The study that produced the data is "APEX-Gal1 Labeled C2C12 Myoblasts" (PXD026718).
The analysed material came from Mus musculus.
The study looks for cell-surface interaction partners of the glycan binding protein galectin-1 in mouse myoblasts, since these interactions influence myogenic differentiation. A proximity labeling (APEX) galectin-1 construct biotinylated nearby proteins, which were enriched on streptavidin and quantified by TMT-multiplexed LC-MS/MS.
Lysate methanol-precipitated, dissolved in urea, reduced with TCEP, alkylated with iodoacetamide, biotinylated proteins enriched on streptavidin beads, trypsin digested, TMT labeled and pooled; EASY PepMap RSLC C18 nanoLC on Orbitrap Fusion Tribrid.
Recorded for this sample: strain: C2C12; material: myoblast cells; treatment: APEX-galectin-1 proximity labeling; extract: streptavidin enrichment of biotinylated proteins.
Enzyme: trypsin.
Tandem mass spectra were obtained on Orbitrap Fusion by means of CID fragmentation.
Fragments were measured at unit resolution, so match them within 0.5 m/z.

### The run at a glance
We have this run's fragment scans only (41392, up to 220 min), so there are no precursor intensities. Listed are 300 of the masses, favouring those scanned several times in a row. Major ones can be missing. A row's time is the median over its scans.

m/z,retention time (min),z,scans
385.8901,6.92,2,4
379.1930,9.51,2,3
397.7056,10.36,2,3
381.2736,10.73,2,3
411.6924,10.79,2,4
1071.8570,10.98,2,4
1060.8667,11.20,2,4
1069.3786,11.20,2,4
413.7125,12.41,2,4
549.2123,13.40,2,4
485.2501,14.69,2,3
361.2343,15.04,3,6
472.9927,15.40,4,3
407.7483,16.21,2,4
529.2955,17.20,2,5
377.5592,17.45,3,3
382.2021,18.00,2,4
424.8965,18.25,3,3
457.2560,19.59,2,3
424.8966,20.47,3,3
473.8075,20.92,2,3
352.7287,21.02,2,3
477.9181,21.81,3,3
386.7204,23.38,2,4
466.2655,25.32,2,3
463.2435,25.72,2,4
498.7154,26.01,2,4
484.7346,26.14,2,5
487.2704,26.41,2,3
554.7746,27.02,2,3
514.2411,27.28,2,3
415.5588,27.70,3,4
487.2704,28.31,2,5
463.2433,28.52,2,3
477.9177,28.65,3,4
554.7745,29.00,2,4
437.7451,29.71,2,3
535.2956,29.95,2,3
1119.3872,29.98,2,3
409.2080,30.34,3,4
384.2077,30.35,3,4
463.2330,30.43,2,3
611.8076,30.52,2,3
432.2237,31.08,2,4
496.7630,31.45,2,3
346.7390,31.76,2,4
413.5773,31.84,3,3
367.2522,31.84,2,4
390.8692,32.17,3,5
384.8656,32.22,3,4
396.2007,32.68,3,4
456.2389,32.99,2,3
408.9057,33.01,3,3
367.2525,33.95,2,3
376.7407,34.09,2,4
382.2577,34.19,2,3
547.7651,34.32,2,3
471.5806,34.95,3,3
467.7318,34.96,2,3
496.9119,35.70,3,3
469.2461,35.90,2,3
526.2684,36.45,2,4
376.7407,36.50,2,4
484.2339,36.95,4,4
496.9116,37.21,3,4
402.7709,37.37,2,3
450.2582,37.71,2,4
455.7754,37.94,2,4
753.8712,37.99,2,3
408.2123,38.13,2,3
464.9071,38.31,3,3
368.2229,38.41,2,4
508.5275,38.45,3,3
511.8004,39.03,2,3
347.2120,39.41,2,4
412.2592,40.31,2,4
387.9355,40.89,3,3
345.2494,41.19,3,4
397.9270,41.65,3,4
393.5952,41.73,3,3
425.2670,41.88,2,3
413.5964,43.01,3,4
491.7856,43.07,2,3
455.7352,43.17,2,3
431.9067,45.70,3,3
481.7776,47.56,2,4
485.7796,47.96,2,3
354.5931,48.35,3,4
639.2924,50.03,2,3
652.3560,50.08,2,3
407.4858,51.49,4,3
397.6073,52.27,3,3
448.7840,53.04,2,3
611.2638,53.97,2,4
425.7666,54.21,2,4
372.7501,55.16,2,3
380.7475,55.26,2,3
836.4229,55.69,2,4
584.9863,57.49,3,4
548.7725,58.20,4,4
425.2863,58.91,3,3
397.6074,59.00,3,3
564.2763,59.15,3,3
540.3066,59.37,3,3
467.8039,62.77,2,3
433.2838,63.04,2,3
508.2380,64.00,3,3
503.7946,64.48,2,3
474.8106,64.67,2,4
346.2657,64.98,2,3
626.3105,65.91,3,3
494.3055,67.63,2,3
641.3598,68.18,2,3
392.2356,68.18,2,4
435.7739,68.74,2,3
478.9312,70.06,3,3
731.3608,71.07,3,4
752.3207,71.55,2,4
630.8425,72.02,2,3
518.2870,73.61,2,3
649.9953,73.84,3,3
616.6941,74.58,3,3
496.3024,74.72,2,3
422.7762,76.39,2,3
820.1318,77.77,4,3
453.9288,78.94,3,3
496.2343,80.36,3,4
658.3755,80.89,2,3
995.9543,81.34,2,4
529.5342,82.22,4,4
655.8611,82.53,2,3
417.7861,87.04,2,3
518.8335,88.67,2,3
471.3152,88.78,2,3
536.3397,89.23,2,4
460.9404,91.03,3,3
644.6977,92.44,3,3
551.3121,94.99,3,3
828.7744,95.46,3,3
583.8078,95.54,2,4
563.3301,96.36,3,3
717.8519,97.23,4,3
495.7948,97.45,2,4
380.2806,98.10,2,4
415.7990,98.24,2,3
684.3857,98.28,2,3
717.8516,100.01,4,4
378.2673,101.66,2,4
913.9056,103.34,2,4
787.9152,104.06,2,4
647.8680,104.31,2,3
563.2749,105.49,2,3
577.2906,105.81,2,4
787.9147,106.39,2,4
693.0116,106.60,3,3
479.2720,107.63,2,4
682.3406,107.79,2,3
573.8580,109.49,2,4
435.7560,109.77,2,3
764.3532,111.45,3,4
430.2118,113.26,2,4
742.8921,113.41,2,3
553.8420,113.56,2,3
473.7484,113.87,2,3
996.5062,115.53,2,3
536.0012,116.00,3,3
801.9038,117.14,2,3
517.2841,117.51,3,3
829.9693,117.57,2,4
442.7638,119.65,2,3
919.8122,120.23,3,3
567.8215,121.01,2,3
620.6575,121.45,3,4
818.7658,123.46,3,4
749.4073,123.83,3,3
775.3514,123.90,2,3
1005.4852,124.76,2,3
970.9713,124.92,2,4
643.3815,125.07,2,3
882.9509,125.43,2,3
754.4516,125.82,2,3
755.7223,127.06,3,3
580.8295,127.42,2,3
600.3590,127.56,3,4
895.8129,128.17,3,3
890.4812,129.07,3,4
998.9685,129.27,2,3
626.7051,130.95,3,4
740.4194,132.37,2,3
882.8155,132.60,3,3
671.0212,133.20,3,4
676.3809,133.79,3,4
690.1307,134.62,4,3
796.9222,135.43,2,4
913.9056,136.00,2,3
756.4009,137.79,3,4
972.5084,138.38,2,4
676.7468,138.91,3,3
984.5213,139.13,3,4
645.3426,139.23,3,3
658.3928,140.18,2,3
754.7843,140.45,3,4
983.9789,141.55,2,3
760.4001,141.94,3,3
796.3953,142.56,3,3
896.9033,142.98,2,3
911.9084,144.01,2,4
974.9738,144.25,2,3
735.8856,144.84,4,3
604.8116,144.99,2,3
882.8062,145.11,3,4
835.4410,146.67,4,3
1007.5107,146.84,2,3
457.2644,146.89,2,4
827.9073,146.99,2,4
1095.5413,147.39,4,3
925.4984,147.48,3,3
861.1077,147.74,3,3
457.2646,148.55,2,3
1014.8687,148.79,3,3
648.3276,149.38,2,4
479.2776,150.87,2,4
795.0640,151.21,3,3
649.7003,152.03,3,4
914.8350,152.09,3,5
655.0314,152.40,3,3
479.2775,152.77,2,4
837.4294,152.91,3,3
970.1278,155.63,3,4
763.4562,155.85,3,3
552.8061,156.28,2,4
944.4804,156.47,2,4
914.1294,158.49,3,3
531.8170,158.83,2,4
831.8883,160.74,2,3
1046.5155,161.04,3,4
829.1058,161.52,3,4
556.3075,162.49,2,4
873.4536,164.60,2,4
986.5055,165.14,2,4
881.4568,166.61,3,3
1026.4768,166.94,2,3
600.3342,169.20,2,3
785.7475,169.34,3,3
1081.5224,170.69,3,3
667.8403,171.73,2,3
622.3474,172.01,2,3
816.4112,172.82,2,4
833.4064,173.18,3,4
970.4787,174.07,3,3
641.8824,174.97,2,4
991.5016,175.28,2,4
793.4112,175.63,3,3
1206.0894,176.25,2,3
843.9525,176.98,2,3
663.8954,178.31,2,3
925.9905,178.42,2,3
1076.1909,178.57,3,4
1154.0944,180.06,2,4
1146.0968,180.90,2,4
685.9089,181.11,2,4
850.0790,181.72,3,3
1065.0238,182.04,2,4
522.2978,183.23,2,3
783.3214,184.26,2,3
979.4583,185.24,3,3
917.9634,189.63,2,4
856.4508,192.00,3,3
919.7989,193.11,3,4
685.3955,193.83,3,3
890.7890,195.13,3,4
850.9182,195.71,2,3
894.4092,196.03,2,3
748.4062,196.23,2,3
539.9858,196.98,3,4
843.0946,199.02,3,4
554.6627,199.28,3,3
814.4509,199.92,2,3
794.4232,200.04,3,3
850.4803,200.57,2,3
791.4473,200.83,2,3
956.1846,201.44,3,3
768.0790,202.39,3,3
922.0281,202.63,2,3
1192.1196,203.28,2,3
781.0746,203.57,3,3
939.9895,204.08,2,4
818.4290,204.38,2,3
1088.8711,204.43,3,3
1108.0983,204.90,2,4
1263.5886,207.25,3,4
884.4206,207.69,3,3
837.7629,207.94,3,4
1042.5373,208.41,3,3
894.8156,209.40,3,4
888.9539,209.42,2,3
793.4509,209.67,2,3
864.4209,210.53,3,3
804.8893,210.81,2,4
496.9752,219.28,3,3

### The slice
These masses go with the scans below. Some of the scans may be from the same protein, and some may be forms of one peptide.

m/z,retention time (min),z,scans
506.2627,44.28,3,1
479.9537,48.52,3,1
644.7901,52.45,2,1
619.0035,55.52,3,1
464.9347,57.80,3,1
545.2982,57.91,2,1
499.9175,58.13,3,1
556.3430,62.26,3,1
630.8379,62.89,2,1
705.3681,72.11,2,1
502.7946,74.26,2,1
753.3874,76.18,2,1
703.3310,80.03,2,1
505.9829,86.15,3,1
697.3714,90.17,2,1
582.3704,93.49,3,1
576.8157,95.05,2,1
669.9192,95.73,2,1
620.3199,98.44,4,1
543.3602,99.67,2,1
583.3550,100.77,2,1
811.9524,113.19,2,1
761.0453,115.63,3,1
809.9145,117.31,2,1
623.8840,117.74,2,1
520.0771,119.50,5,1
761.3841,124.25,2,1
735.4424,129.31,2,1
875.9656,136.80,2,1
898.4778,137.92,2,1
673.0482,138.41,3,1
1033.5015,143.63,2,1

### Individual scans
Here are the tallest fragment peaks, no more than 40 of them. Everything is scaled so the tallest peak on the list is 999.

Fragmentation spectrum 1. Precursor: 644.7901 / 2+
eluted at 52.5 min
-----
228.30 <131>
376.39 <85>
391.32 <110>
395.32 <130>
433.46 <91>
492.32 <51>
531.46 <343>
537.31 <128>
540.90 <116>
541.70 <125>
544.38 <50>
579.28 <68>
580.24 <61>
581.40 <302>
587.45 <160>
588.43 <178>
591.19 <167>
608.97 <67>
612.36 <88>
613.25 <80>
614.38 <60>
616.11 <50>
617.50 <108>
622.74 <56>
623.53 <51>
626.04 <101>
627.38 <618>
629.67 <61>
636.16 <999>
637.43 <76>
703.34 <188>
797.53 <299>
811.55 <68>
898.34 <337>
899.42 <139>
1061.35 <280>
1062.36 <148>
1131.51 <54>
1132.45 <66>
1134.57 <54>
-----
Possible identities: {"INYTC(+57.02)NQGYR": 0.99}
From: Complement component receptor 1-like protein (Cr1l, Q64735)
Ions assigned:
| m/z | ion |
|---|---|
| 228.30 | b2 |
| 391.32 | b3 |
| 395.32 | y3 |
| 492.32 | b4 |
| 531.46 | y8++ |
| 579.28 | y9-H2O++ |
| 588.43 | y9++ |
| 636.16 | prec-H2O++ |
| 637.43 | y5 |
| 797.53 | y6 |
| 898.34 | y7 |
| 899.42 | y7 isotope |
| 1061.35 | y8 |
| 1062.36 | y8 isotope |

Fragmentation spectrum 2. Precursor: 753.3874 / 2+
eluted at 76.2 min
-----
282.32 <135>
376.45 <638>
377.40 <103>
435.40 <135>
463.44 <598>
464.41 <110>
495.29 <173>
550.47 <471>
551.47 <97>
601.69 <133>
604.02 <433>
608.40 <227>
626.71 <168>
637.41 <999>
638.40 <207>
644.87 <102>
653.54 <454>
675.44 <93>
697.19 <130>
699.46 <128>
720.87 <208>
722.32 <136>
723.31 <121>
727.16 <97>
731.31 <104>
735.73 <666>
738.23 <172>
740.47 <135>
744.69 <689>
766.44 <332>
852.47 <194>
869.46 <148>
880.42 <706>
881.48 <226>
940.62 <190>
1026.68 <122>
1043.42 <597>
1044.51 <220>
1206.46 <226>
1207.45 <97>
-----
Possible identities: {"ISVYYNESSSK(+229.16)": 0.99}
From: Tubulin beta-6 chain (Tubb6, Q922F4)
Ions assigned:
| m/z | ion |
|---|---|
| 282.32 | b3-H2O |
| 376.45 | y1 |
| 377.40 | y1 isotope |
| 435.40 | a4 |
| 463.44 | y2 or b4 |
| 550.47 | y3 |
| 551.47 | y3 isotope |
| 604.02 | y8++ |
| 608.40 | b5-H2O |
| 637.41 | y4 |
| 638.40 | y4 isotope |
| 653.54 | y9++ |
| 697.19 | y10++ |
| 722.32 | b6-H2O |
| 740.47 | b6 |
| 744.69 | prec-H2O++ |
| 766.44 | y5 |
| 852.47 | b7-NH3 |
| 869.46 | b7 |
| 880.42 | y6 |
| 881.48 | y6 isotope |
| 1026.68 | y7-NH3 or b9-NH3 |
| 1043.42 | y7 or b9 |
| 1206.46 | y8 |
| 1207.45 | y8 isotope |

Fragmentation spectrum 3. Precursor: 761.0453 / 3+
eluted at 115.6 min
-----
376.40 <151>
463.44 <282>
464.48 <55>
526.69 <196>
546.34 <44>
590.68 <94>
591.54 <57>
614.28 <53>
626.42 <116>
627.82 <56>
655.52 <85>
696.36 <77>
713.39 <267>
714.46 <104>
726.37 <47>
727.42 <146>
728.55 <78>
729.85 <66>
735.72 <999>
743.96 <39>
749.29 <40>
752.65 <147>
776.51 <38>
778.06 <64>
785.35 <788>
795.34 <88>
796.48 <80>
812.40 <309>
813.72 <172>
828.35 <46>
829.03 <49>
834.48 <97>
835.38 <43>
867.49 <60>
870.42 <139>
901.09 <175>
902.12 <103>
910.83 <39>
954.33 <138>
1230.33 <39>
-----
Possible identities: {"GENLEAVVC(+57.02)EEPQVTYSK(+229.16)": 0.99}
From: CD99 antigen-like protein 2 (Cd99l2, Q8BIF0)
Ions assigned:
| m/z | ion |
|---|---|
| 376.40 | y1 |
| 463.44 | y2 |
| 464.48 | y2 isotope |
| 526.69 | y7++ |
| 614.28 | b6 |
| 626.42 | y3 |
| 655.52 | y9++ or b12-H2O++ |
| 696.36 | b7-NH3 |
| 713.39 | b7 |
| 714.46 | b7 isotope |
| 726.37 | y10-H2O++ |
| 727.42 | y4 |
| 735.72 | y10++ |
| 778.06 | b14++ |
| 785.35 | y11++ |
| 795.34 | b8-NH3 |
| 812.40 | b8 |
| 828.35 | b15++ |
| 834.48 | y12++ |
| 870.42 | y13++ |
| 901.09 | b16-H2O++ |
| 954.33 | y6 or b9-H2O |

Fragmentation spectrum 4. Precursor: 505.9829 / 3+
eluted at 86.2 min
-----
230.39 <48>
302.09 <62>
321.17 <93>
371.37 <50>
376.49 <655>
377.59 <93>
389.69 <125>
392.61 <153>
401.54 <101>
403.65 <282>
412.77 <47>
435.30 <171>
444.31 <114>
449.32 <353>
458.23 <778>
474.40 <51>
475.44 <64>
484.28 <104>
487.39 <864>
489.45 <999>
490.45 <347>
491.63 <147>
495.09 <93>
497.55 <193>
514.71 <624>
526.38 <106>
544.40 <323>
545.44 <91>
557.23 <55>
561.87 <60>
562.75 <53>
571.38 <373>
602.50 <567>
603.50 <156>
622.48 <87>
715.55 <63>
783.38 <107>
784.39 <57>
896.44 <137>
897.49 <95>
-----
Possible identities: {"EGK(+229.16)PC(+57.02)IIIK(+229.16)": 0.99}
From: Sodium/potassium-transporting ATPase subunit beta-1 (Atp1b1, P14094)
Ions assigned:
| m/z | ion |
|---|---|
| 302.09 | y3++ |
| 321.17 | b4++ |
| 376.49 | y1 |
| 377.59 | y1 isotope |
| 401.54 | b5++ |
| 444.31 | y7+++ |
| 458.23 | b6++ |
| 489.45 | y2 |
| 490.45 | y2 isotope |
| 514.71 | b7++ |
| 526.38 | b3-H2O |
| 544.40 | b3 |
| 545.44 | b3 isotope |
| 561.87 | b8-H2O++ |
| 602.50 | y3 |
| 603.50 | y3 isotope |
| 715.55 | y4 |
| 783.38 | b5-H2O |
| 784.39 | b5-H2O isotope |

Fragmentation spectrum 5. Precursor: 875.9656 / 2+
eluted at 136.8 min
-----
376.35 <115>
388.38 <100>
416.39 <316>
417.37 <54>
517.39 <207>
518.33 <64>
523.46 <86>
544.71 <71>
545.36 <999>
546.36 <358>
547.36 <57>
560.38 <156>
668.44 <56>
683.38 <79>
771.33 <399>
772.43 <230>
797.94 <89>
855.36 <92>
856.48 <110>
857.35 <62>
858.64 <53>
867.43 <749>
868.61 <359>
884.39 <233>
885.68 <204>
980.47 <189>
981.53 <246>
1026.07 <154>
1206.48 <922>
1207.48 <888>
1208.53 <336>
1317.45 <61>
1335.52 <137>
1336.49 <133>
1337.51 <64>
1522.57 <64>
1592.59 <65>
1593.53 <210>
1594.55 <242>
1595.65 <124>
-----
Possible identities: {"(+229.16)-WEPELPSC(+57.02)FK(+229.16)": 0.99}
From: Complement component receptor 1-like protein (Cr1l, Q64735)
Ions assigned:
| m/z | ion |
|---|---|
| 376.35 | y1 |
| 388.38 | a1 |
| 416.39 | b1 |
| 417.37 | b1 isotope |
| 517.39 | a2 |
| 523.46 | y2 |
| 545.36 | b2 |
| 546.36 | b2 isotope |
| 668.44 | y9++ |
| 683.38 | y3 |
| 771.33 | b4 |
| 772.43 | b4 isotope |
| 856.48 | a5 |
| 867.43 | y5 |
| 868.61 | y5 isotope |
| 884.39 | b5 |
| 980.47 | y6 |
| 981.53 | b6 |
| 1206.48 | y8 |
| 1317.45 | y9-H2O |
| 1335.52 | y9 |
| 1336.49 | y9 isotope |

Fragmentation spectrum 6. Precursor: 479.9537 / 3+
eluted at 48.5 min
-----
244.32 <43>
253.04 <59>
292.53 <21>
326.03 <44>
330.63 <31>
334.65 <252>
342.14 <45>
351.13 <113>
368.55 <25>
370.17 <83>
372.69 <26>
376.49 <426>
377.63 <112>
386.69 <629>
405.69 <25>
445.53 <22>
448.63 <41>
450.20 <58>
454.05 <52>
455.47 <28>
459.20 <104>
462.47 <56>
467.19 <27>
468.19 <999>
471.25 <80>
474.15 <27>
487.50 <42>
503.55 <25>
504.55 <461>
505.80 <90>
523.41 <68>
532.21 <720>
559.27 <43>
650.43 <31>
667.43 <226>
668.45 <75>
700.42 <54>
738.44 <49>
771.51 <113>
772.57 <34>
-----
Possible identities: {"K(+229.16)PSSAAYQK(+229.16)": 0.80, "(+229.16)-KPSSAAYQK(+229.16)": 0.15}
The doubt is over which residue is modified.
From: Syndecan-2 (Sdc2, P43407)
Ions assigned for the first candidate:
| m/z | ion |
|---|---|
| 334.65 | y3++ |
| 351.13 | b5++ |
| 370.17 | y4++ |
| 376.49 | y1 |
| 377.63 | y1 isotope |
| 386.69 | b6++ |
| 455.47 | b2 |
| 459.20 | b7-H2O++ or b7-NH3++ |
| 468.19 | b7++ |
| 504.55 | y2 |
| 532.21 | b8++ |
| 650.43 | y3-NH3 |
| 667.43 | y3 |
| 668.45 | y3 isotope |
| 700.42 | b5 |
| 738.44 | y4 |
| 771.51 | b6 |
| 772.57 | b6 isotope |

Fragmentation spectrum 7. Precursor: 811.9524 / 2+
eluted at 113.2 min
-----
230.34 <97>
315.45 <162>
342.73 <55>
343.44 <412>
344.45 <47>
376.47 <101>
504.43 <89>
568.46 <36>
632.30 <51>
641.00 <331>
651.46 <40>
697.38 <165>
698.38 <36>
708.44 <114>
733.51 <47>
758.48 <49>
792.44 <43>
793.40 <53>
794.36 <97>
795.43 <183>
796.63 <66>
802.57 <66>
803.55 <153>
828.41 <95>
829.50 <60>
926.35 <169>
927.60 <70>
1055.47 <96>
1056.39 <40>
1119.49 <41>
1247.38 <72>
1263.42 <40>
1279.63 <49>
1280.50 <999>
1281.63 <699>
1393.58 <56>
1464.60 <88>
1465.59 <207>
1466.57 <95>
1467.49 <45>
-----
Possible identities: {"(+229.16)-LPQEMSGFQK(+229.16)": 0.99}
From: Complement component receptor 1-like protein (Cr1l, Q64735)
Ions assigned:
| m/z | ion |
|---|---|
| 315.45 | a1 |
| 343.44 | b1 |
| 376.47 | y1 |
| 504.43 | y2 |
| 568.46 | b3 |
| 641.00 | y9++ |
| 651.46 | y3 |
| 697.38 | b4 |
| 698.38 | b4 isotope |
| 708.44 | y4 |
| 795.43 | y5 |
| 796.63 | y5 isotope |
| 828.41 | b5 |
| 829.50 | b5 isotope |
| 926.35 | y6 |
| 1055.47 | y7 |
| 1056.39 | y7 isotope |
| 1119.49 | b8 |
| 1247.38 | b9 |
| 1280.50 | y9 |
| 1281.63 | y9 isotope |

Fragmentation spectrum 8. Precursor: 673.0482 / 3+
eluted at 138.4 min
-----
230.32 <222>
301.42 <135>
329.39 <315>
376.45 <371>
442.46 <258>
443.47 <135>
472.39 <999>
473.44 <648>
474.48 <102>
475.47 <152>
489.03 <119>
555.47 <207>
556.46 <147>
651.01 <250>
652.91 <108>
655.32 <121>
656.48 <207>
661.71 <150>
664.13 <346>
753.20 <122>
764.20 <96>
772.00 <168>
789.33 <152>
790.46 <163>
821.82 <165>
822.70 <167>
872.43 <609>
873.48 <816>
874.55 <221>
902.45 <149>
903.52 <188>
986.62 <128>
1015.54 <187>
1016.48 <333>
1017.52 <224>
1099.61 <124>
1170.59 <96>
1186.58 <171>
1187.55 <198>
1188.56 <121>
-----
Possible identities: {"IINTASIQSLIC(+57.02)NNVK(+229.16)": 0.65}
From: Prostaglandin G/H synthase 2 (Ptgs2, Q05769), if the peptide is right
Ions assigned:
| m/z | ion |
|---|---|
| 376.45 | y1 |
| 442.46 | b4 |
| 475.47 | y2 |
| 489.03 | y6++ |
| 652.91 | y9++ |
| 753.20 | y11++ |
| 772.00 | b14++ |
| 821.82 | b15++ |

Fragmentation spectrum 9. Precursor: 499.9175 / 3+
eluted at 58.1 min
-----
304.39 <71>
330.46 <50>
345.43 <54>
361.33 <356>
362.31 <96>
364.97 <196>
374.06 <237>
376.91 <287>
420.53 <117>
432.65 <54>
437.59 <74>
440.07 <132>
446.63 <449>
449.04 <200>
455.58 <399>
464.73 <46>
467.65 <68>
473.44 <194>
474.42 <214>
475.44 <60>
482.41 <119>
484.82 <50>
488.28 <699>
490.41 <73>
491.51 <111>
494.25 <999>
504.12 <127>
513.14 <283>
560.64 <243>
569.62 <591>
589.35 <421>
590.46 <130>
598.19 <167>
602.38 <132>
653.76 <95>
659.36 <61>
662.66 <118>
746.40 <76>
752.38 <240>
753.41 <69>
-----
Possible identities: {"K(+229.16)DEGSYDLGER": 0.95}
From: Syndecan-2 (Sdc2, P43407)
Ions assigned:
| m/z | ion |
|---|---|
| 304.39 | y2 |
| 361.33 | y3 |
| 362.31 | y3 isotope |
| 364.97 | b5-H2O++ |
| 374.06 | b5++ |
| 376.91 | y6++ |
| 420.53 | y7++ |
| 449.04 | y8++ |
| 455.58 | b6++ |
| 473.44 | b2 |
| 474.42 | y4 |
| 475.44 | y4 isotope |
| 494.25 | prec-H2O+++ |
| 513.14 | b7++ or y9++ |
| 569.62 | b8++ |
| 589.35 | y5 |
| 590.46 | y5 isotope |
| 598.19 | b9++ |
| 602.38 | b3 |
| 659.36 | b4 |
| 662.66 | b10++ |
| 746.40 | b5 |
| 752.38 | y6 |
| 753.41 | y6 isotope |

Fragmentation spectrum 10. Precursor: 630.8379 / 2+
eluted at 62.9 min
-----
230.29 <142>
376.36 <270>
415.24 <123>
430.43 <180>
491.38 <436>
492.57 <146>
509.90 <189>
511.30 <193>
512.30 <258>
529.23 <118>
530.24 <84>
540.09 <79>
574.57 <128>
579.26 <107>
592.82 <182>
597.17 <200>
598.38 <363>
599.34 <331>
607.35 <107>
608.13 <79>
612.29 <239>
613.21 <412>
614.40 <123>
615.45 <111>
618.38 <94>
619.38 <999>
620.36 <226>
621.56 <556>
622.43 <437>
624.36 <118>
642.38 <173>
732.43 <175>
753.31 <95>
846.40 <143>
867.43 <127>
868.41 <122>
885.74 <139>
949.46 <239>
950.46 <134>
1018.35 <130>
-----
Possible identities: {"LEGDNIQDK(+229.16)": 0.99}
From: Staphylococcal nuclease domain-containing protein 1 (Snd1, Q78PY7)
Ions assigned:
| m/z | ion |
|---|---|
| 376.36 | y1 |
| 415.24 | b4 |
| 491.38 | y2 |
| 492.57 | y2 isotope |
| 509.90 | y7++ |
| 511.30 | b5-H2O |
| 512.30 | b5-NH3 |
| 529.23 | b5 |
| 574.57 | y8++ |
| 619.38 | y3 |
| 620.36 | y3 isotope |
| 621.56 | prec-H2O++ |
| 624.36 | b6-H2O |
| 642.38 | b6 |
| 732.43 | y4 |
| 753.31 | b7-NH3 |
| 846.40 | y5 |
| 867.43 | b8-H2O |
| 1018.35 | y7 |

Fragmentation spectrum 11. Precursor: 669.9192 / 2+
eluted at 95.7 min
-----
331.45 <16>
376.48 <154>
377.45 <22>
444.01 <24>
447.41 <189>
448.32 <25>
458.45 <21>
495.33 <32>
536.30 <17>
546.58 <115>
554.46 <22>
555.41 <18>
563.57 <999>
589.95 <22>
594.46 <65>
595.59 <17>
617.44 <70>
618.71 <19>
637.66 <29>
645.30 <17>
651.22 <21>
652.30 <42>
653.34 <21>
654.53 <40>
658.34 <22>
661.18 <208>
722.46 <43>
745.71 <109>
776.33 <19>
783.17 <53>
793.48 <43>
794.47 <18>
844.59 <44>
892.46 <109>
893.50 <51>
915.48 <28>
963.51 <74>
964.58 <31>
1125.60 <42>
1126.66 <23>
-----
Possible identities: {"NVPIAVQAVAK(+229.16)": 0.99}
From: Prostaglandin G/H synthase 2 (Ptgs2, Q05769)
Ions assigned:
| m/z | ion |
|---|---|
| 376.48 | y1 |
| 377.45 | y1 isotope |
| 447.41 | y2 |
| 448.32 | y2 isotope |
| 458.45 | y7++ |
| 495.33 | b5 |
| 546.58 | y3 |
| 563.57 | y9++ |
| 594.46 | b6 |
| 595.59 | b6 isotope |
| 617.44 | y4 |
| 661.18 | prec-H2O++ |
| 722.46 | b7 |
| 745.71 | y5 |
| 793.48 | b8 |
| 794.47 | b8 isotope |
| 844.59 | y6 |
| 892.46 | b9 |
| 893.50 | b9 isotope |
| 915.48 | y7 |
| 963.51 | b10 |
| 964.58 | b10 isotope |

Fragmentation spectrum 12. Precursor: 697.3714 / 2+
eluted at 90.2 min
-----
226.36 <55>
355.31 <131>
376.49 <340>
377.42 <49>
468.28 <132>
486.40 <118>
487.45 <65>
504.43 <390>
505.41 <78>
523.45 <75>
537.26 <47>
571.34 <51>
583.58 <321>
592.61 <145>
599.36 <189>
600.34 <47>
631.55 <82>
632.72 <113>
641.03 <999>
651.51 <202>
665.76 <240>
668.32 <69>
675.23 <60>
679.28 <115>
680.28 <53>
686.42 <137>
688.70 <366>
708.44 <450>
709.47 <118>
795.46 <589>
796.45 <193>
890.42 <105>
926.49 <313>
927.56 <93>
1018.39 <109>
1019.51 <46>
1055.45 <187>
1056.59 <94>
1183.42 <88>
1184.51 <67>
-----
Relative to scan 7, the neutral mass is about 229.16 Da lighter. Shared peaks include scan 7's y1, y2, y3, y4, y5, y6, y7 and y9++. Shifted by that mass: that scan's b4 to 468.28, b5 to 599.36, b8 to 890.42, b9 to 1018.39.
Possible identities: {"LPQEMSGFQK(+229.16)": 0.99}
From: Complement component receptor 1-like protein (Cr1l, Q64735)
Ions assigned:
| m/z | ion |
|---|---|
| 376.49 | y1 |
| 377.42 | y1 isotope |
| 468.28 | b4 |
| 486.40 | y2-H2O |
| 504.43 | y2 |
| 505.41 | y2 isotope |
| 571.34 | a5 |
| 583.58 | y8-H2O++ |
| 592.61 | y8++ |
| 599.36 | b5 |
| 600.34 | b5 isotope |
| 641.03 | y9++ |
| 651.51 | y3 |
| 668.32 | b6-H2O |
| 686.42 | b6 |
| 688.70 | prec-H2O++ |
| 708.44 | y4 |
| 709.47 | y4 isotope |
| 795.46 | y5 |
| 796.45 | y5 isotope |
| 890.42 | b8 |
| 926.49 | y6 |
| 927.56 | y6 isotope |
| 1018.39 | b9 |
| 1019.51 | b9 isotope |
| 1055.45 | y7 |
| 1056.59 | y7 isotope |
| 1183.42 | y8 |
| 1184.51 | y8 isotope |

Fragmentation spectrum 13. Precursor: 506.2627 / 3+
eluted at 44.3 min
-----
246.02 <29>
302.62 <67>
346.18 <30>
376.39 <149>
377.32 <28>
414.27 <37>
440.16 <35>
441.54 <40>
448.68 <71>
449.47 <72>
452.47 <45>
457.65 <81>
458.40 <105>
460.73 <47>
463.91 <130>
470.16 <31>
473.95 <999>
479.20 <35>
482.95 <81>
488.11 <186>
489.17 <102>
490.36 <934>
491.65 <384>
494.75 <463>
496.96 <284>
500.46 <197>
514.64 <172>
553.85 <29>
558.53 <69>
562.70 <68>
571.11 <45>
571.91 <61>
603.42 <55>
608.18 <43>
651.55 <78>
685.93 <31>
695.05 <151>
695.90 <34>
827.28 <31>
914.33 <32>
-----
Possible identities: {"GASSVHC(+57.02)QSLNK(+229.16)": 0.99}
From: Complement component receptor 1-like protein (Cr1l, Q64735)
Ions assigned:
| m/z | ion |
|---|---|
| 376.39 | y1 |
| 377.32 | y1 isotope |
| 414.27 | b8++ |
| 457.65 | b9++ |
| 463.91 | y10+++ |
| 490.36 | y2 |
| 500.46 | prec-H2O+++ |
| 514.64 | b10++ |
| 558.53 | y7++ |
| 603.42 | y3 |
| 651.55 | y9++ |
| 695.05 | y10++ |
| 827.28 | b8 |
| 914.33 | b9 |

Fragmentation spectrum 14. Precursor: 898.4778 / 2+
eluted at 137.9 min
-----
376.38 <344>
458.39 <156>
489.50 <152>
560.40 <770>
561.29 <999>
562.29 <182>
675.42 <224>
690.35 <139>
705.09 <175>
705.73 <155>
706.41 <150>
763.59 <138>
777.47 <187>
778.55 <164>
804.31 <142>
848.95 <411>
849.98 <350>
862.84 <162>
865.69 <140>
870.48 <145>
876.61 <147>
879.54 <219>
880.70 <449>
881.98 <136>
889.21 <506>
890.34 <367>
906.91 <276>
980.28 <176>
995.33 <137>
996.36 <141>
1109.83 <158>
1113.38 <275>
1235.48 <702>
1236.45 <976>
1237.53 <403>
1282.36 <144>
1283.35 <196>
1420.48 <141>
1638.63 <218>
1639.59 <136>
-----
Possible identities: {"(+229.16)-DTDGFNLEDALK(+229.16)": 0.99}
From: CD99 antigen-like protein 2 (Cd99l2, Q8BIF0)
Ions assigned:
| m/z | ion |
|---|---|
| 376.38 | y1 |
| 489.50 | y2 |
| 560.40 | y3 |
| 561.29 | b3 |
| 562.29 | b3 isotope |
| 675.42 | y4 |
| 804.31 | y5 |
| 879.54 | b6 |
| 889.21 | prec-H2O++ |
| 1235.48 | y9 |
| 1236.45 | b9 |
| 1237.53 | b9 isotope |
| 1420.48 | b11 |

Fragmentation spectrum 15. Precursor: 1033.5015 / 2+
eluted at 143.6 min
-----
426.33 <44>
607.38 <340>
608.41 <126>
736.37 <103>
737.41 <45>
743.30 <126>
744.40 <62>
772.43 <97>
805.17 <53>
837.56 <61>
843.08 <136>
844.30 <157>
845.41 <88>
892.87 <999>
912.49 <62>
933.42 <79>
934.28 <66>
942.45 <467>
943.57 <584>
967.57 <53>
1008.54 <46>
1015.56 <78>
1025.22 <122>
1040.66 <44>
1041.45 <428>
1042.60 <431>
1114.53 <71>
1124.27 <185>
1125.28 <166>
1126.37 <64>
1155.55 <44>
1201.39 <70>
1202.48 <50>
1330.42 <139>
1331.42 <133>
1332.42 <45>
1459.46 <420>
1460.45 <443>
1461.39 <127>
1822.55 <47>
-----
Possible identities: {"(+229.16)-GENLEAVVC(+57.02)EEPQVTY": 0.90}
From: CD99 antigen-like protein 2 (Cd99l2, Q8BIF0)
Ions assigned:
| m/z | ion |
|---|---|
| 607.38 | y5 |
| 608.41 | y5 isotope |
| 736.37 | y6 |
| 737.41 | y6 isotope |
| 772.43 | b5 |
| 843.08 | b6 |
| 942.45 | b7 |
| 1025.22 | y8 |
| 1041.45 | b8 |
| 1124.27 | y9 |
| 1125.28 | y9 isotope |
| 1201.39 | b9 |
| 1202.48 | b9 isotope |
| 1330.42 | b10 |
| 1331.42 | b10 isotope |
| 1459.46 | b11 |
| 1460.45 | b11 isotope |

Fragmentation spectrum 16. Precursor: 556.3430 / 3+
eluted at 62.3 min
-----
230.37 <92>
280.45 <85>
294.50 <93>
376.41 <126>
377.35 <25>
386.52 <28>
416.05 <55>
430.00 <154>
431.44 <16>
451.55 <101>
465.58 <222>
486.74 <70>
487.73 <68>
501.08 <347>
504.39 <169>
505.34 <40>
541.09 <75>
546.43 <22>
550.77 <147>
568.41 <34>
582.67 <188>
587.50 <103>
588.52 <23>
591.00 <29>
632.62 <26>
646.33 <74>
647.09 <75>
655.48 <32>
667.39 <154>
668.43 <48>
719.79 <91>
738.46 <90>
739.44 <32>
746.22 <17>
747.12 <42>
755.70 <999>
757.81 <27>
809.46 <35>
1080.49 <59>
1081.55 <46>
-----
Possible identities: {"(+229.16)-K(+229.16)PSSAAYQK(+229.16)": 0.99}
From: Syndecan-2 (Sdc2, P43407)
Ions assigned:
| m/z | ion |
|---|---|
| 294.50 | b1++ |
| 376.41 | y1 |
| 377.35 | y1 isotope |
| 386.52 | b3++ |
| 430.00 | b4++ |
| 465.58 | b5++ |
| 501.08 | b6++ |
| 504.39 | y2 |
| 505.34 | y2 isotope |
| 541.09 | y8++ |
| 582.67 | b7++ |
| 587.50 | b1 |
| 588.52 | b1 isotope |
| 646.33 | b8++ |
| 667.39 | y3 |
| 668.43 | y3 isotope |
| 738.46 | y4 |
| 739.44 | y4 isotope |
| 809.46 | y5 |
| 1080.49 | y8 |
| 1081.55 | y8 isotope |

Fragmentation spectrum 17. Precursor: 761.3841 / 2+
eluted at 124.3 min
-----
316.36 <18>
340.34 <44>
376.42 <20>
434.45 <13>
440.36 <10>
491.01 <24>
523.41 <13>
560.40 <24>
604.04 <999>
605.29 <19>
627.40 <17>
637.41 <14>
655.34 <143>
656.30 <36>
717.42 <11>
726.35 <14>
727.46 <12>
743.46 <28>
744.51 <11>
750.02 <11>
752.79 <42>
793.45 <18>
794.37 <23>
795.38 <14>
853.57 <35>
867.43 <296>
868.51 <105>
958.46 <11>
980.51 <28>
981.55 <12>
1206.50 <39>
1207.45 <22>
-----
Relative to scan 5, the neutral mass is about 229.16 Da lighter. Shared peaks include scan 5's y1, y2, y5, y6 and y8. Shifted by that mass: that scan's b5 to 655.34.
Possible identities: {"WEPELPSC(+57.02)FK(+229.16)": 0.99}
From: Complement component receptor 1-like protein (Cr1l, Q64735)
Ions assigned:
| m/z | ion |
|---|---|
| 376.42 | y1 |
| 491.01 | y6++ |
| 523.41 | y2 |
| 604.04 | y8++ |
| 655.34 | b5 |
| 656.30 | b5 isotope |
| 867.43 | y5 |
| 868.51 | y5 isotope |
| 980.51 | y6 |
| 1206.50 | y8 |
| 1207.45 | y8 isotope |

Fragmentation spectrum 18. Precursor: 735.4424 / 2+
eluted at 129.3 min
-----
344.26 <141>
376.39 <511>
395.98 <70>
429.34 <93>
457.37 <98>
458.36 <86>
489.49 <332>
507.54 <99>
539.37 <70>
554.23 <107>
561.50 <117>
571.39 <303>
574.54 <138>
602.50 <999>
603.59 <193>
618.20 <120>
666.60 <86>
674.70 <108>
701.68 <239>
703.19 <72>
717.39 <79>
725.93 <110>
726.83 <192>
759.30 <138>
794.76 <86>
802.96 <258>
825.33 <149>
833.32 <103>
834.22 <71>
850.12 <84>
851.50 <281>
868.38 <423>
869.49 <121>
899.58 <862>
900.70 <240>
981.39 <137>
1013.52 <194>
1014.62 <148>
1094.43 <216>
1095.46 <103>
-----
Possible identities: {"LDDINPTVLIK(+229.16)": 0.99}
From: Prostaglandin G/H synthase 2 (Ptgs2, Q05769)
Ions assigned:
| m/z | ion |
|---|---|
| 344.26 | b3 |
| 376.39 | y1 |
| 429.34 | a4 |
| 457.37 | b4 |
| 489.49 | y2 |
| 507.54 | y7++ |
| 554.23 | b5-NH3 |
| 571.39 | b5 |
| 602.50 | y3 |
| 603.59 | y3 isotope |
| 701.68 | y4 |
| 726.83 | prec-H2O++ |
| 851.50 | b8-NH3 |
| 868.38 | b8 |
| 869.49 | b8 isotope |
| 899.58 | y6 |
| 900.70 | y6 isotope |
| 1013.52 | y7 |
| 1014.62 | y7 isotope |

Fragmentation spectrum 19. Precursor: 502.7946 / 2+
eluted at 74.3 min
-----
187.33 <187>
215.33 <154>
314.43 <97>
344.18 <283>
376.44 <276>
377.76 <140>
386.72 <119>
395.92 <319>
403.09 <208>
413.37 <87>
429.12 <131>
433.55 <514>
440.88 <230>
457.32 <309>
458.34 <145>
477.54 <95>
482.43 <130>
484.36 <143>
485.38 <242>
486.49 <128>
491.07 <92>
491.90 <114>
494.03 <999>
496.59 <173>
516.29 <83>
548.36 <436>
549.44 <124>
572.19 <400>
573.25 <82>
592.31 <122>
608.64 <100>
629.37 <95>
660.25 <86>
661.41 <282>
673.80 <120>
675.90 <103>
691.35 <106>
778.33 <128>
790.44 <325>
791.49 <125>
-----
Possible identities: {"TIELDGK(+229.16)": 0.95}
From: Ras-related protein Rab-1A (Rab1a, P62821) (or a close relative)
Ions assigned:
| m/z | ion |
|---|---|
| 344.18 | b3 |
| 376.44 | y1 |
| 395.92 | y5++ |
| 457.32 | b4 |
| 494.03 | prec-H2O++ |
| 548.36 | y3 |
| 549.44 | y3 isotope |
| 572.19 | b5 |
| 573.25 | b5 isotope |
| 629.37 | b6 |
| 661.41 | y4 |
| 790.44 | y5 |
| 791.49 | y5 isotope |

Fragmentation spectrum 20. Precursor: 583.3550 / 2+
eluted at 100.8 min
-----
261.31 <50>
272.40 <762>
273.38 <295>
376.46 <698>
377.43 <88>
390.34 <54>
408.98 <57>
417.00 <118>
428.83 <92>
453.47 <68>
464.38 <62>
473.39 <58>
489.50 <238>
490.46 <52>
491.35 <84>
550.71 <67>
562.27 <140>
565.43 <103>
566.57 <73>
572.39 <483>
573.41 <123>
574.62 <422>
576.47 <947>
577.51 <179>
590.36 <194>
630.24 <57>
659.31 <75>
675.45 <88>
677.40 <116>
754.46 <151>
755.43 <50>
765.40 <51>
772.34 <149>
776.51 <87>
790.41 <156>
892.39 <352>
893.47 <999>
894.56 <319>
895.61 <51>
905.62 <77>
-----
Possible identities: {"FIETVSLK(+229.16)": 0.99}
From: Transmembrane protein 47 (Tmem47, Q9JJG6)
Ions assigned:
| m/z | ion |
|---|---|
| 261.31 | b2 |
| 376.46 | y1 |
| 377.43 | y1 isotope |
| 390.34 | b3 |
| 453.47 | y6++ |
| 473.39 | b4-H2O |
| 489.50 | y2 |
| 490.46 | y2 isotope |
| 491.35 | b4 |
| 572.39 | b5-H2O |
| 573.41 | b5-H2O isotope |
| 574.62 | prec-H2O++ |
| 576.47 | y3 |
| 577.51 | y3 isotope |
| 590.36 | b5 |
| 659.31 | b6-H2O |
| 675.45 | y4 |
| 677.40 | b6 |
| 772.34 | b7-H2O |
| 776.51 | y5 |
| 790.41 | b7 |
| 905.62 | y6 |

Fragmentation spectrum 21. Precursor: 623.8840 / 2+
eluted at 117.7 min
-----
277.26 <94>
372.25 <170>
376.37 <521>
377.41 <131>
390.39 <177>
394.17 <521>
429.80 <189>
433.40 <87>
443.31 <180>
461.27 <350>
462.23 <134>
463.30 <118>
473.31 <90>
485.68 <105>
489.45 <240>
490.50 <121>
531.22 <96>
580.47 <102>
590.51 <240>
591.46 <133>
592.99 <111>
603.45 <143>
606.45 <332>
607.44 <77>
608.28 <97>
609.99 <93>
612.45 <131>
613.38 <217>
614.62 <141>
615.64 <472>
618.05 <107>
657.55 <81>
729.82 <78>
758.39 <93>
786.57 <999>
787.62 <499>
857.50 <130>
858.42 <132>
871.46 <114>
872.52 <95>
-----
Possible identities: {"EFIAPVTLK(+229.16)": 0.99}
From: Procollagen-lysine,2-oxoglutarate 5-dioxygenase 2 (Plod2, Q9R0B9)
Ions assigned:
| m/z | ion |
|---|---|
| 277.26 | b2 |
| 372.25 | b3-H2O |
| 376.37 | y1 |
| 377.41 | y1 isotope |
| 390.39 | b3 |
| 394.17 | y5++ |
| 443.31 | b4-H2O |
| 461.27 | b4 |
| 462.23 | b4 isotope |
| 489.45 | y2 |
| 590.51 | y3 |
| 657.55 | b6 |
| 758.39 | b7 |
| 786.57 | y5 |
| 787.62 | y5 isotope |
| 857.50 | y6 |
| 871.46 | b8 |

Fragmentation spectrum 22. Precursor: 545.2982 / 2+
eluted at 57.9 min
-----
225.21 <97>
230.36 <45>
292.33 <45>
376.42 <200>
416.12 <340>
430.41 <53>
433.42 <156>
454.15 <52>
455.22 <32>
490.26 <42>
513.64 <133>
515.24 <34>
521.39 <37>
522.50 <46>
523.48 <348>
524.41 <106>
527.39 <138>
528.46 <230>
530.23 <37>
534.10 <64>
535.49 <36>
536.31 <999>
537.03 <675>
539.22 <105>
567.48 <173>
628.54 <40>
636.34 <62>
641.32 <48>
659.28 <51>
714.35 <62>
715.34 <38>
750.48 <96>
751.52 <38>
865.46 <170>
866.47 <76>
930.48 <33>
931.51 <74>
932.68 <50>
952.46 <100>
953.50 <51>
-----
Possible identities: {"HSDNLFK(+229.16)": 0.99}
From: Syndecan-2 (Sdc2, P43407)
Ions assigned:
| m/z | ion |
|---|---|
| 225.21 | b2 |
| 376.42 | y1 |
| 433.42 | y5++ |
| 454.15 | b4 |
| 523.48 | y2 |
| 524.41 | y2 isotope |
| 536.31 | prec-H2O++ |
| 539.22 | a5 |
| 567.48 | b5 |
| 636.34 | y3 |
| 714.35 | b6 |
| 715.34 | b6 isotope |
| 750.48 | y4 |
| 751.52 | y4 isotope |
| 865.46 | y5 |
| 866.47 | y5 isotope |
| 952.46 | y6 |
| 953.50 | y6 isotope |

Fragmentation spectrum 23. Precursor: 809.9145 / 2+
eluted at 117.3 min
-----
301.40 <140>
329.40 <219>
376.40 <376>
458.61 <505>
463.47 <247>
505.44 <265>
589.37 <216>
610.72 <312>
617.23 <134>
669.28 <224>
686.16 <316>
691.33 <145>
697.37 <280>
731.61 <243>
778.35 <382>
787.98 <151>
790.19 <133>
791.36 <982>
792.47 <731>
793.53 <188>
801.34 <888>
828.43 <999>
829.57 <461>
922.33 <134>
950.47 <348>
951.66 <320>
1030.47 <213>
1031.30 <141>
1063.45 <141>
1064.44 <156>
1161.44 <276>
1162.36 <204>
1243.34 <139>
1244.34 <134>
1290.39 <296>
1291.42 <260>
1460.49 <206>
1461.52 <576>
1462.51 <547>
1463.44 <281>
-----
Possible identities: {"(+229.16)-VEMSDMSFSK(+229.16)": 0.99}
From: Beta-2-microglobulin (B2m, P01887)
Ions assigned:
| m/z | ion |
|---|---|
| 301.40 | a1 |
| 329.40 | b1 |
| 376.40 | y1 |
| 458.61 | b2 |
| 463.47 | y2 |
| 589.37 | b3 |
| 697.37 | y4 |
| 791.36 | b5 |
| 801.34 | prec-H2O++ |
| 828.43 | y5 |
| 829.57 | y5 isotope |
| 922.33 | b6 |
| 1030.47 | y7 |
| 1031.30 | y7 isotope |
| 1161.44 | y8 |
| 1162.36 | y8 isotope |
| 1290.39 | y9 |
| 1291.42 | y9 isotope |

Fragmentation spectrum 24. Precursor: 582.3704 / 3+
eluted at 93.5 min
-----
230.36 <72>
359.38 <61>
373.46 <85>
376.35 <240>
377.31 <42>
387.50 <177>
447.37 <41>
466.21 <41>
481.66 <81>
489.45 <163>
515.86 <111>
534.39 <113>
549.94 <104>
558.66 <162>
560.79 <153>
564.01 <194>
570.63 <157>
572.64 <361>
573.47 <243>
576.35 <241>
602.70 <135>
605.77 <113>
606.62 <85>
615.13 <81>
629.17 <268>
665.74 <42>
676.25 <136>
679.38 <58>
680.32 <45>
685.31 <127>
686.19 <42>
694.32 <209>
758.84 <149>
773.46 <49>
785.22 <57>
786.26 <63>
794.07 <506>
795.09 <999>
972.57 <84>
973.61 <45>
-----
Relative to scan 4, the neutral mass is about 229.16 Da heavier. Recurring here: that scan's y1, y2 and y3. Moved by the same mass, divided by the ion's charge: that scan's b3 to 773.46, b5++ to 515.86, b6++ to 572.64, b7++ to 629.17.
Possible identities: {"(+229.16)-EGK(+229.16)PC(+57.02)IIIK(+229.16)": 0.99}
From: Sodium/potassium-transporting ATPase subunit beta-1 (Atp1b1, P14094)
Ions assigned:
| m/z | ion |
|---|---|
| 376.35 | y1 |
| 377.31 | y1 isotope |
| 387.50 | b3++ |
| 489.45 | y2 |
| 515.86 | b5++ |
| 572.64 | b6++ |
| 602.70 | y3 |
| 629.17 | b7++ |
| 665.74 | y7++ |
| 694.32 | y8++ |
| 773.46 | b3 |
| 972.57 | y6 |
| 973.61 | y6 isotope |

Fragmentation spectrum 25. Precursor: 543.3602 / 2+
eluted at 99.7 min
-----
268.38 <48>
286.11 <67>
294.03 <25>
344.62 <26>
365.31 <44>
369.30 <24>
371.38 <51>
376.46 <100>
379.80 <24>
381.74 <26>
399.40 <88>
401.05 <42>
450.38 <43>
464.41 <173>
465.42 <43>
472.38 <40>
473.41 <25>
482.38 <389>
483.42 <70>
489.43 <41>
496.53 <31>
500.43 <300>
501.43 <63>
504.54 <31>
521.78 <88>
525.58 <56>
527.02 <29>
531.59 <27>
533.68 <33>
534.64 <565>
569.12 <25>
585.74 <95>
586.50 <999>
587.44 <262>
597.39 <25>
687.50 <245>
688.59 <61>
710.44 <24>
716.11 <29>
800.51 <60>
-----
Possible identities: {"VSVLTPLK(+229.16)": 0.99}
From: Transmembrane protein 47 (Tmem47, Q9JJG6)
Ions assigned:
| m/z | ion |
|---|---|
| 268.38 | b3-H2O |
| 286.11 | b3 |
| 371.38 | a4 |
| 376.46 | y1 |
| 399.40 | b4 |
| 482.38 | b5-H2O |
| 483.42 | b5-H2O isotope |
| 489.43 | y2 |
| 500.43 | b5 |
| 501.43 | b5 isotope |
| 534.64 | prec-H2O++ |
| 586.50 | y3 |
| 587.44 | y3 isotope |
| 597.39 | b6 |
| 687.50 | y4 |
| 688.59 | y4 isotope |
| 710.44 | b7 |
| 800.51 | y5 |

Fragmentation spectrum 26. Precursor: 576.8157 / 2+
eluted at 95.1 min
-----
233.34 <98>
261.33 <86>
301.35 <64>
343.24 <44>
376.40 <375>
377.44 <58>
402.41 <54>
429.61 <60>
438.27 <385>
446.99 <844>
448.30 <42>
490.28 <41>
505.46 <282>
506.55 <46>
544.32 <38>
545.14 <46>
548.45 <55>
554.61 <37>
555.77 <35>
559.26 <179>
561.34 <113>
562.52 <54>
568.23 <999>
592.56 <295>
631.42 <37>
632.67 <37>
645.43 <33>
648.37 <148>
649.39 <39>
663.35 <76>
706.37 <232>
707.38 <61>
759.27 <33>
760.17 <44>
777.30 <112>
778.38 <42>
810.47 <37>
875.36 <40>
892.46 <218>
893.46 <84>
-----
Possible identities: {"FIWNSEK(+229.16)": 0.99}
From: Sodium/potassium-transporting ATPase subunit beta-1 (Atp1b1, P14094)
Ions assigned:
| m/z | ion |
|---|---|
| 233.34 | a2 |
| 261.33 | b2 |
| 376.40 | y1 |
| 377.44 | y1 isotope |
| 446.99 | y5++ |
| 505.46 | y2 |
| 506.55 | y2 isotope |
| 544.32 | b4-NH3 |
| 561.34 | b4 |
| 562.52 | b4 isotope |
| 568.23 | prec-H2O++ |
| 592.56 | y3 |
| 631.42 | b5-NH3 |
| 648.37 | b5 |
| 649.39 | b5 isotope |
| 706.37 | y4 |
| 707.38 | y4 isotope |
| 759.27 | b6-H2O |
| 777.30 | b6 |
| 778.38 | b6 isotope |
| 892.46 | y5 |
| 893.46 | y5 isotope |

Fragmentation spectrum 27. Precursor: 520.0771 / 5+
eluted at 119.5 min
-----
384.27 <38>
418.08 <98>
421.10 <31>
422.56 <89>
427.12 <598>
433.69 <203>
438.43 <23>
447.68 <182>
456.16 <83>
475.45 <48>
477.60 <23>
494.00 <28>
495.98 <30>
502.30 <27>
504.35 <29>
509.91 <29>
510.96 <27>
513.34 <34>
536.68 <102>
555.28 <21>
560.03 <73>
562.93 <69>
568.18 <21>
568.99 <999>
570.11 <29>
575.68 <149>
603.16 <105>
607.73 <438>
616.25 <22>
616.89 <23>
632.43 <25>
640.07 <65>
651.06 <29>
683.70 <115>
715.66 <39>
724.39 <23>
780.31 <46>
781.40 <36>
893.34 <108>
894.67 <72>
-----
Possible identities: {"AVEHLDDLPGALSELSDLHAHK(+229.16)": 0.90}
From: Hemoglobin subunit alpha (HBA, P01966, Bos taurus) (or a close relative), a common contaminant
Ions assigned:
| m/z | ion |
|---|---|
| 418.08 | y5++ |
| 447.68 | b8++ |
| 513.34 | y2 |
| 536.68 | y13+++ |
| 568.99 | y14+++ |
| 575.68 | y8++ |
| 607.73 | b12-H2O++ or b12-NH3++ |
| 616.25 | b12++ |
| 724.39 | b14++ |
| 780.31 | b7 |
| 893.34 | b8 |

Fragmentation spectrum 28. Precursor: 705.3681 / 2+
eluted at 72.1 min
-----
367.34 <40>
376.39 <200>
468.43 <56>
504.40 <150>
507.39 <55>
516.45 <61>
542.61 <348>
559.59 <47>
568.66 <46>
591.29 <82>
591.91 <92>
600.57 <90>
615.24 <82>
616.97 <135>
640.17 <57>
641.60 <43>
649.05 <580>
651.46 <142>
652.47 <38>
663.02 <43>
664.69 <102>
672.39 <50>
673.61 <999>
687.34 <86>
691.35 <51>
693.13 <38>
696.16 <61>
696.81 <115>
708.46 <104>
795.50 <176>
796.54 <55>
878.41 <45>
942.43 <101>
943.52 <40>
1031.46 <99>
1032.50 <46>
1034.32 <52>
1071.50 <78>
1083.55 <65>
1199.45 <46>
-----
Compared with scan 12, the neutral mass is about 15.99 Da heavier. Shared peaks include that scan's b4, y1, y2, y3, y4 and y5. Moved by the same mass: that scan's b5 to 615.24, b9 to 1034.32, y6 to 942.43, y7 to 1071.50, y8 to 1199.45.
Possible identities: {"LPQEM(+15.99)SGFQK(+229.16)": 0.99}
From: Complement component receptor 1-like protein (Cr1l, Q64735)
Ions assigned:
| m/z | ion |
|---|---|
| 376.39 | y1 |
| 468.43 | b4 |
| 504.40 | y2 |
| 591.29 | y8-H2O++ |
| 600.57 | y8++ |
| 615.24 | b5 |
| 649.05 | y9++ |
| 651.46 | y3 |
| 652.47 | y3 isotope |
| 691.35 | y4-NH3 |
| 708.46 | y4 |
| 795.50 | y5 |
| 796.54 | y5 isotope |
| 878.41 | a8 |
| 942.43 | y6 |
| 943.52 | y6 isotope |
| 1034.32 | b9 |
| 1071.50 | y7 |
| 1199.45 | y8 |

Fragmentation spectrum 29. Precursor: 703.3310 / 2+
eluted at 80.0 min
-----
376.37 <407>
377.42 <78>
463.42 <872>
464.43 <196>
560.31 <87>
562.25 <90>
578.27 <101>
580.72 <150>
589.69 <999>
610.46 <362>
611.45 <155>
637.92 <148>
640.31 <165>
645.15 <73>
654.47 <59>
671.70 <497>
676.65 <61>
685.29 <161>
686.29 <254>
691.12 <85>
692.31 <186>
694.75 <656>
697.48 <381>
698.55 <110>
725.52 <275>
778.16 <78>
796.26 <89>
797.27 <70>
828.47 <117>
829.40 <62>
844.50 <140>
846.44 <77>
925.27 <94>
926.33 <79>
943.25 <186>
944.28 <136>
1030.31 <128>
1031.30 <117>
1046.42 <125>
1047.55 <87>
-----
Against scan 23, this peptide measures about 213.17 Da lighter. The peaks in common include that scan's y1, y2 and y4.
Possible identities: {"VEMSDM(+15.99)SFSK(+229.16)": 0.90, "VEM(+15.99)SDMSFSK(+229.16)": 0.05}
The doubt is over which residue is modified.
From: Beta-2-microglobulin (B2m, P01887)
Ions assigned for the first candidate:
| m/z | ion |
|---|---|
| 376.37 | y1 |
| 377.42 | y1 isotope |
| 463.42 | y2 |
| 464.43 | y2 isotope |
| 562.25 | b5 |
| 589.69 | y8++ |
| 610.46 | y3 |
| 611.45 | y3 isotope |
| 694.75 | prec-H2O++ |
| 697.48 | y4 |
| 698.55 | y4 isotope |
| 796.26 | b7 |
| 844.50 | y5 |
| 1030.31 | b9 |
| 1046.42 | y7 |
| 1047.55 | y7 isotope |

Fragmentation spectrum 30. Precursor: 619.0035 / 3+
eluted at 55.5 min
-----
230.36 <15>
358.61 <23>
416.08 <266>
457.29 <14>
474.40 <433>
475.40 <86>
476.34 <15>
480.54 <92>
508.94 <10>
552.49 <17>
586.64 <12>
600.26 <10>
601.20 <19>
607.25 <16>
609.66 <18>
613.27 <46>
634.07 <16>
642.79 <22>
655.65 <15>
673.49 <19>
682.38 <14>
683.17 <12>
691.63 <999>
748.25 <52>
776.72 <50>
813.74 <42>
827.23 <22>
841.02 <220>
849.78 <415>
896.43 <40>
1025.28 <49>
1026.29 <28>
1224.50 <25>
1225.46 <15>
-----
Against scan 9, the neutral mass is about 357.26 Da heavier. Recurring here: that scan's y4. Shifted by that mass, divided by the ion's charge: scan 9's b8++ to 748.25 (b9++ here), b9++ to 776.72 (b10++ here), b10++ to 841.02 (b11++ here).
Possible identities: {"(+229.16)-KK(+229.16)DEGSYDLGER": 0.90, "K(+229.16)K(+229.16)DEGSYDLGER": 0.05}
The doubt is over which residue is modified.
From: Syndecan-2 (Sdc2, P43407)
Ions assigned for the first candidate:
| m/z | ion |
|---|---|
| 416.08 | b3++ |
| 474.40 | y4 |
| 475.40 | y4 isotope |
| 480.54 | b4++ |
| 613.27 | prec-H2O+++ |
| 691.63 | b8++ |
| 748.25 | b9++ |
| 776.72 | b10++ |
| 813.74 | b3-NH3 |
| 841.02 | b11++ |
| 896.43 | y8 |
| 1025.28 | y9 |
| 1026.29 | y9 isotope |

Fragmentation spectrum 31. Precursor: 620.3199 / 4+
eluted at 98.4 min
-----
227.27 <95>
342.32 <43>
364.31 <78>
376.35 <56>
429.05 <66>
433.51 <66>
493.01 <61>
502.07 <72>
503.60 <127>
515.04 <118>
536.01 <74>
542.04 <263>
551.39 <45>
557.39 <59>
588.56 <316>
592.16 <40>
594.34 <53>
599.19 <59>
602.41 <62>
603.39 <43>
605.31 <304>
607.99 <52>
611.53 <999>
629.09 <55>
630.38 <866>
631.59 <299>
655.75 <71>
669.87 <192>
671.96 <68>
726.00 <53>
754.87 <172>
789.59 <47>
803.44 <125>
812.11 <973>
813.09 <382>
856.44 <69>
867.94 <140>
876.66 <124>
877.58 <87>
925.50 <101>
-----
Possible identities: {"(+229.16)-TPSDPENGLVHVHTGIEFGSR": 0.99}
From: Complement component receptor 1-like protein (Cr1l, Q64735) (or a close relative)
Ions assigned:
| m/z | ion |
|---|---|
| 503.60 | y14+++ |
| 542.04 | y15+++ |
| 611.53 | b10-H2O++ or y11-H2O++ |
| 630.38 | b4 |
| 669.87 | y12++ |
| 754.87 | y14++ |
| 812.11 | y15++ |
| 856.44 | b6 |
| 867.94 | y16-NH3++ or y16-H2O++ |
| 876.66 | y16++ |

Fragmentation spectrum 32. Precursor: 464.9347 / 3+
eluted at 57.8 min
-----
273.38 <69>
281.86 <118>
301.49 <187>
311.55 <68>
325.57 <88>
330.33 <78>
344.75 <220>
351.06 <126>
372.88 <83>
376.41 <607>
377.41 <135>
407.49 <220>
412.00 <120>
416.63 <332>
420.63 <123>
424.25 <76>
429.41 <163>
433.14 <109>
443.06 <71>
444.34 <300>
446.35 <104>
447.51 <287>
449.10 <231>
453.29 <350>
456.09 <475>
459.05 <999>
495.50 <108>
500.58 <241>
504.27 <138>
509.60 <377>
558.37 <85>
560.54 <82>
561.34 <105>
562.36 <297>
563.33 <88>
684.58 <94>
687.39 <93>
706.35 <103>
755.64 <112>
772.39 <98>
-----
Possible identities: {"AK(+229.16)EEGSWK(+229.16)": 0.98}
From: Sodium/potassium-transporting ATPase subunit beta-1 (Atp1b1, P14094)
Ions assigned:
| m/z | ion |
|---|---|
| 281.86 | y2++ |
| 325.57 | y3++ |
| 372.88 | b5++ |
| 376.41 | y1 |
| 377.41 | y1 isotope |
| 407.49 | b6-H2O++ |
| 416.63 | b6++ |
| 429.41 | b2 |
| 459.05 | prec-H2O+++ |
| 509.60 | b7++ |
| 558.37 | b3 |
| 562.36 | y2 |
| 563.33 | y2 isotope |
| 687.39 | b4 |
| 706.35 | y4 |

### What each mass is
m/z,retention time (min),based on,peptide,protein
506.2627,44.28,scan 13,GASSVHC(+57.02)QSLNK(+229.16),Cr1l
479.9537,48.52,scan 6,K(+229.16)PSSAAYQK(+229.16) (site uncertain),Sdc2
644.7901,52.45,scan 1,INYTC(+57.02)NQGYR,Cr1l
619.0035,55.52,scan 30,(+229.16)-KK(+229.16)DEGSYDLGER (site uncertain),Sdc2
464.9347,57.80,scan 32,AK(+229.16)EEGSWK(+229.16),Atp1b1
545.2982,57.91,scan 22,HSDNLFK(+229.16),Sdc2
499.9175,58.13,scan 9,K(+229.16)DEGSYDLGER,Sdc2
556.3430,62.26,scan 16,(+229.16)-K(+229.16)PSSAAYQK(+229.16),Sdc2
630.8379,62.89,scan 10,LEGDNIQDK(+229.16),Snd1
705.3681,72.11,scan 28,LPQEM(+15.99)SGFQK(+229.16),Cr1l
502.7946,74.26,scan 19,TIELDGK(+229.16),Rab1a (or a close relative)
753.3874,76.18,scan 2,ISVYYNESSSK(+229.16),Tubb6
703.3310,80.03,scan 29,VEMSDM(+15.99)SFSK(+229.16) (site uncertain),B2m
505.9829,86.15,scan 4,EGK(+229.16)PC(+57.02)IIIK(+229.16),Atp1b1
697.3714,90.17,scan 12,LPQEMSGFQK(+229.16),Cr1l
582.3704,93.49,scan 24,(+229.16)-EGK(+229.16)PC(+57.02)IIIK(+229.16),Atp1b1
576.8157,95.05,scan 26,FIWNSEK(+229.16),Atp1b1
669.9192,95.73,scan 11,NVPIAVQAVAK(+229.16),Ptgs2
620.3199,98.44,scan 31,(+229.16)-TPSDPENGLVHVHTGIEFGSR,Cr1l (or a close relative)
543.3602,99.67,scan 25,VSVLTPLK(+229.16),Tmem47
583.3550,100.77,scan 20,FIETVSLK(+229.16),Tmem47
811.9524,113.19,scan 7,(+229.16)-LPQEMSGFQK(+229.16),Cr1l
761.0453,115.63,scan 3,GENLEAVVC(+57.02)EEPQVTYSK(+229.16),Cd99l2
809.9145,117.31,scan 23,(+229.16)-VEMSDMSFSK(+229.16),B2m
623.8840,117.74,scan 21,EFIAPVTLK(+229.16),Plod2
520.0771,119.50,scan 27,AVEHLDDLPGALSELSDLHAHK(+229.16),"HBA of Bos taurus (or a close relative), a contaminant"
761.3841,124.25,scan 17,WEPELPSC(+57.02)FK(+229.16),Cr1l
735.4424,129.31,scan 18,LDDINPTVLIK(+229.16),Ptgs2
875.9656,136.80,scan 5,(+229.16)-WEPELPSC(+57.02)FK(+229.16),Cr1l
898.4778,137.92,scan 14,(+229.16)-DTDGFNLEDALK(+229.16),Cd99l2
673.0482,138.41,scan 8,IINTASIQSLIC(+57.02)NNVK(+229.16) (uncertain),"Ptgs2, if the peptide is right"
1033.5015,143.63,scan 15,(+229.16)-GENLEAVVC(+57.02)EEPQVTY,Cd99l2

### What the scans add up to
- Scans 1, 5, 7, 12, 13, 17, 28 and 31: 5 peptides of Complement component receptor 1-like protein (Cr1l, Q64735). These scans cover residues 148-178, 317-338 and 344-353 of its 483 residues. 1 of the peptides could also come from a close relative.
- Scans 3, 14 and 15: 3 peptides of CD99 antigen-like protein 2 (Cd99l2, Q8BIF0). These scans cover residues 26-37 and 204-221 of its 237 residues.
- Scans 4, 24, 26 and 32: 3 peptides of Sodium/potassium-transporting ATPase subunit beta-1 (Atp1b1, P14094). These scans cover residues 6-13, 15-21 and 171-179 of its 304 residues.
- Scans 6, 9, 16, 22 and 30: 4 peptides of Syndecan-2 (Sdc2, P43407). These scans cover residues 136-142 and 174-194 of its 202 residues.
- Scans 11 and 18: 2 peptides of Prostaglandin G/H synthase 2 (Ptgs2, Q05769). These scans cover residues 425-435 and 588-598 of its 604 residues. Scan 8 may belong here too.
- Scans 20 and 25: 2 peptides of Transmembrane protein 47 (Tmem47, Q9JJG6). These scans cover residues 13-20 and 137-144 of its 181 residues.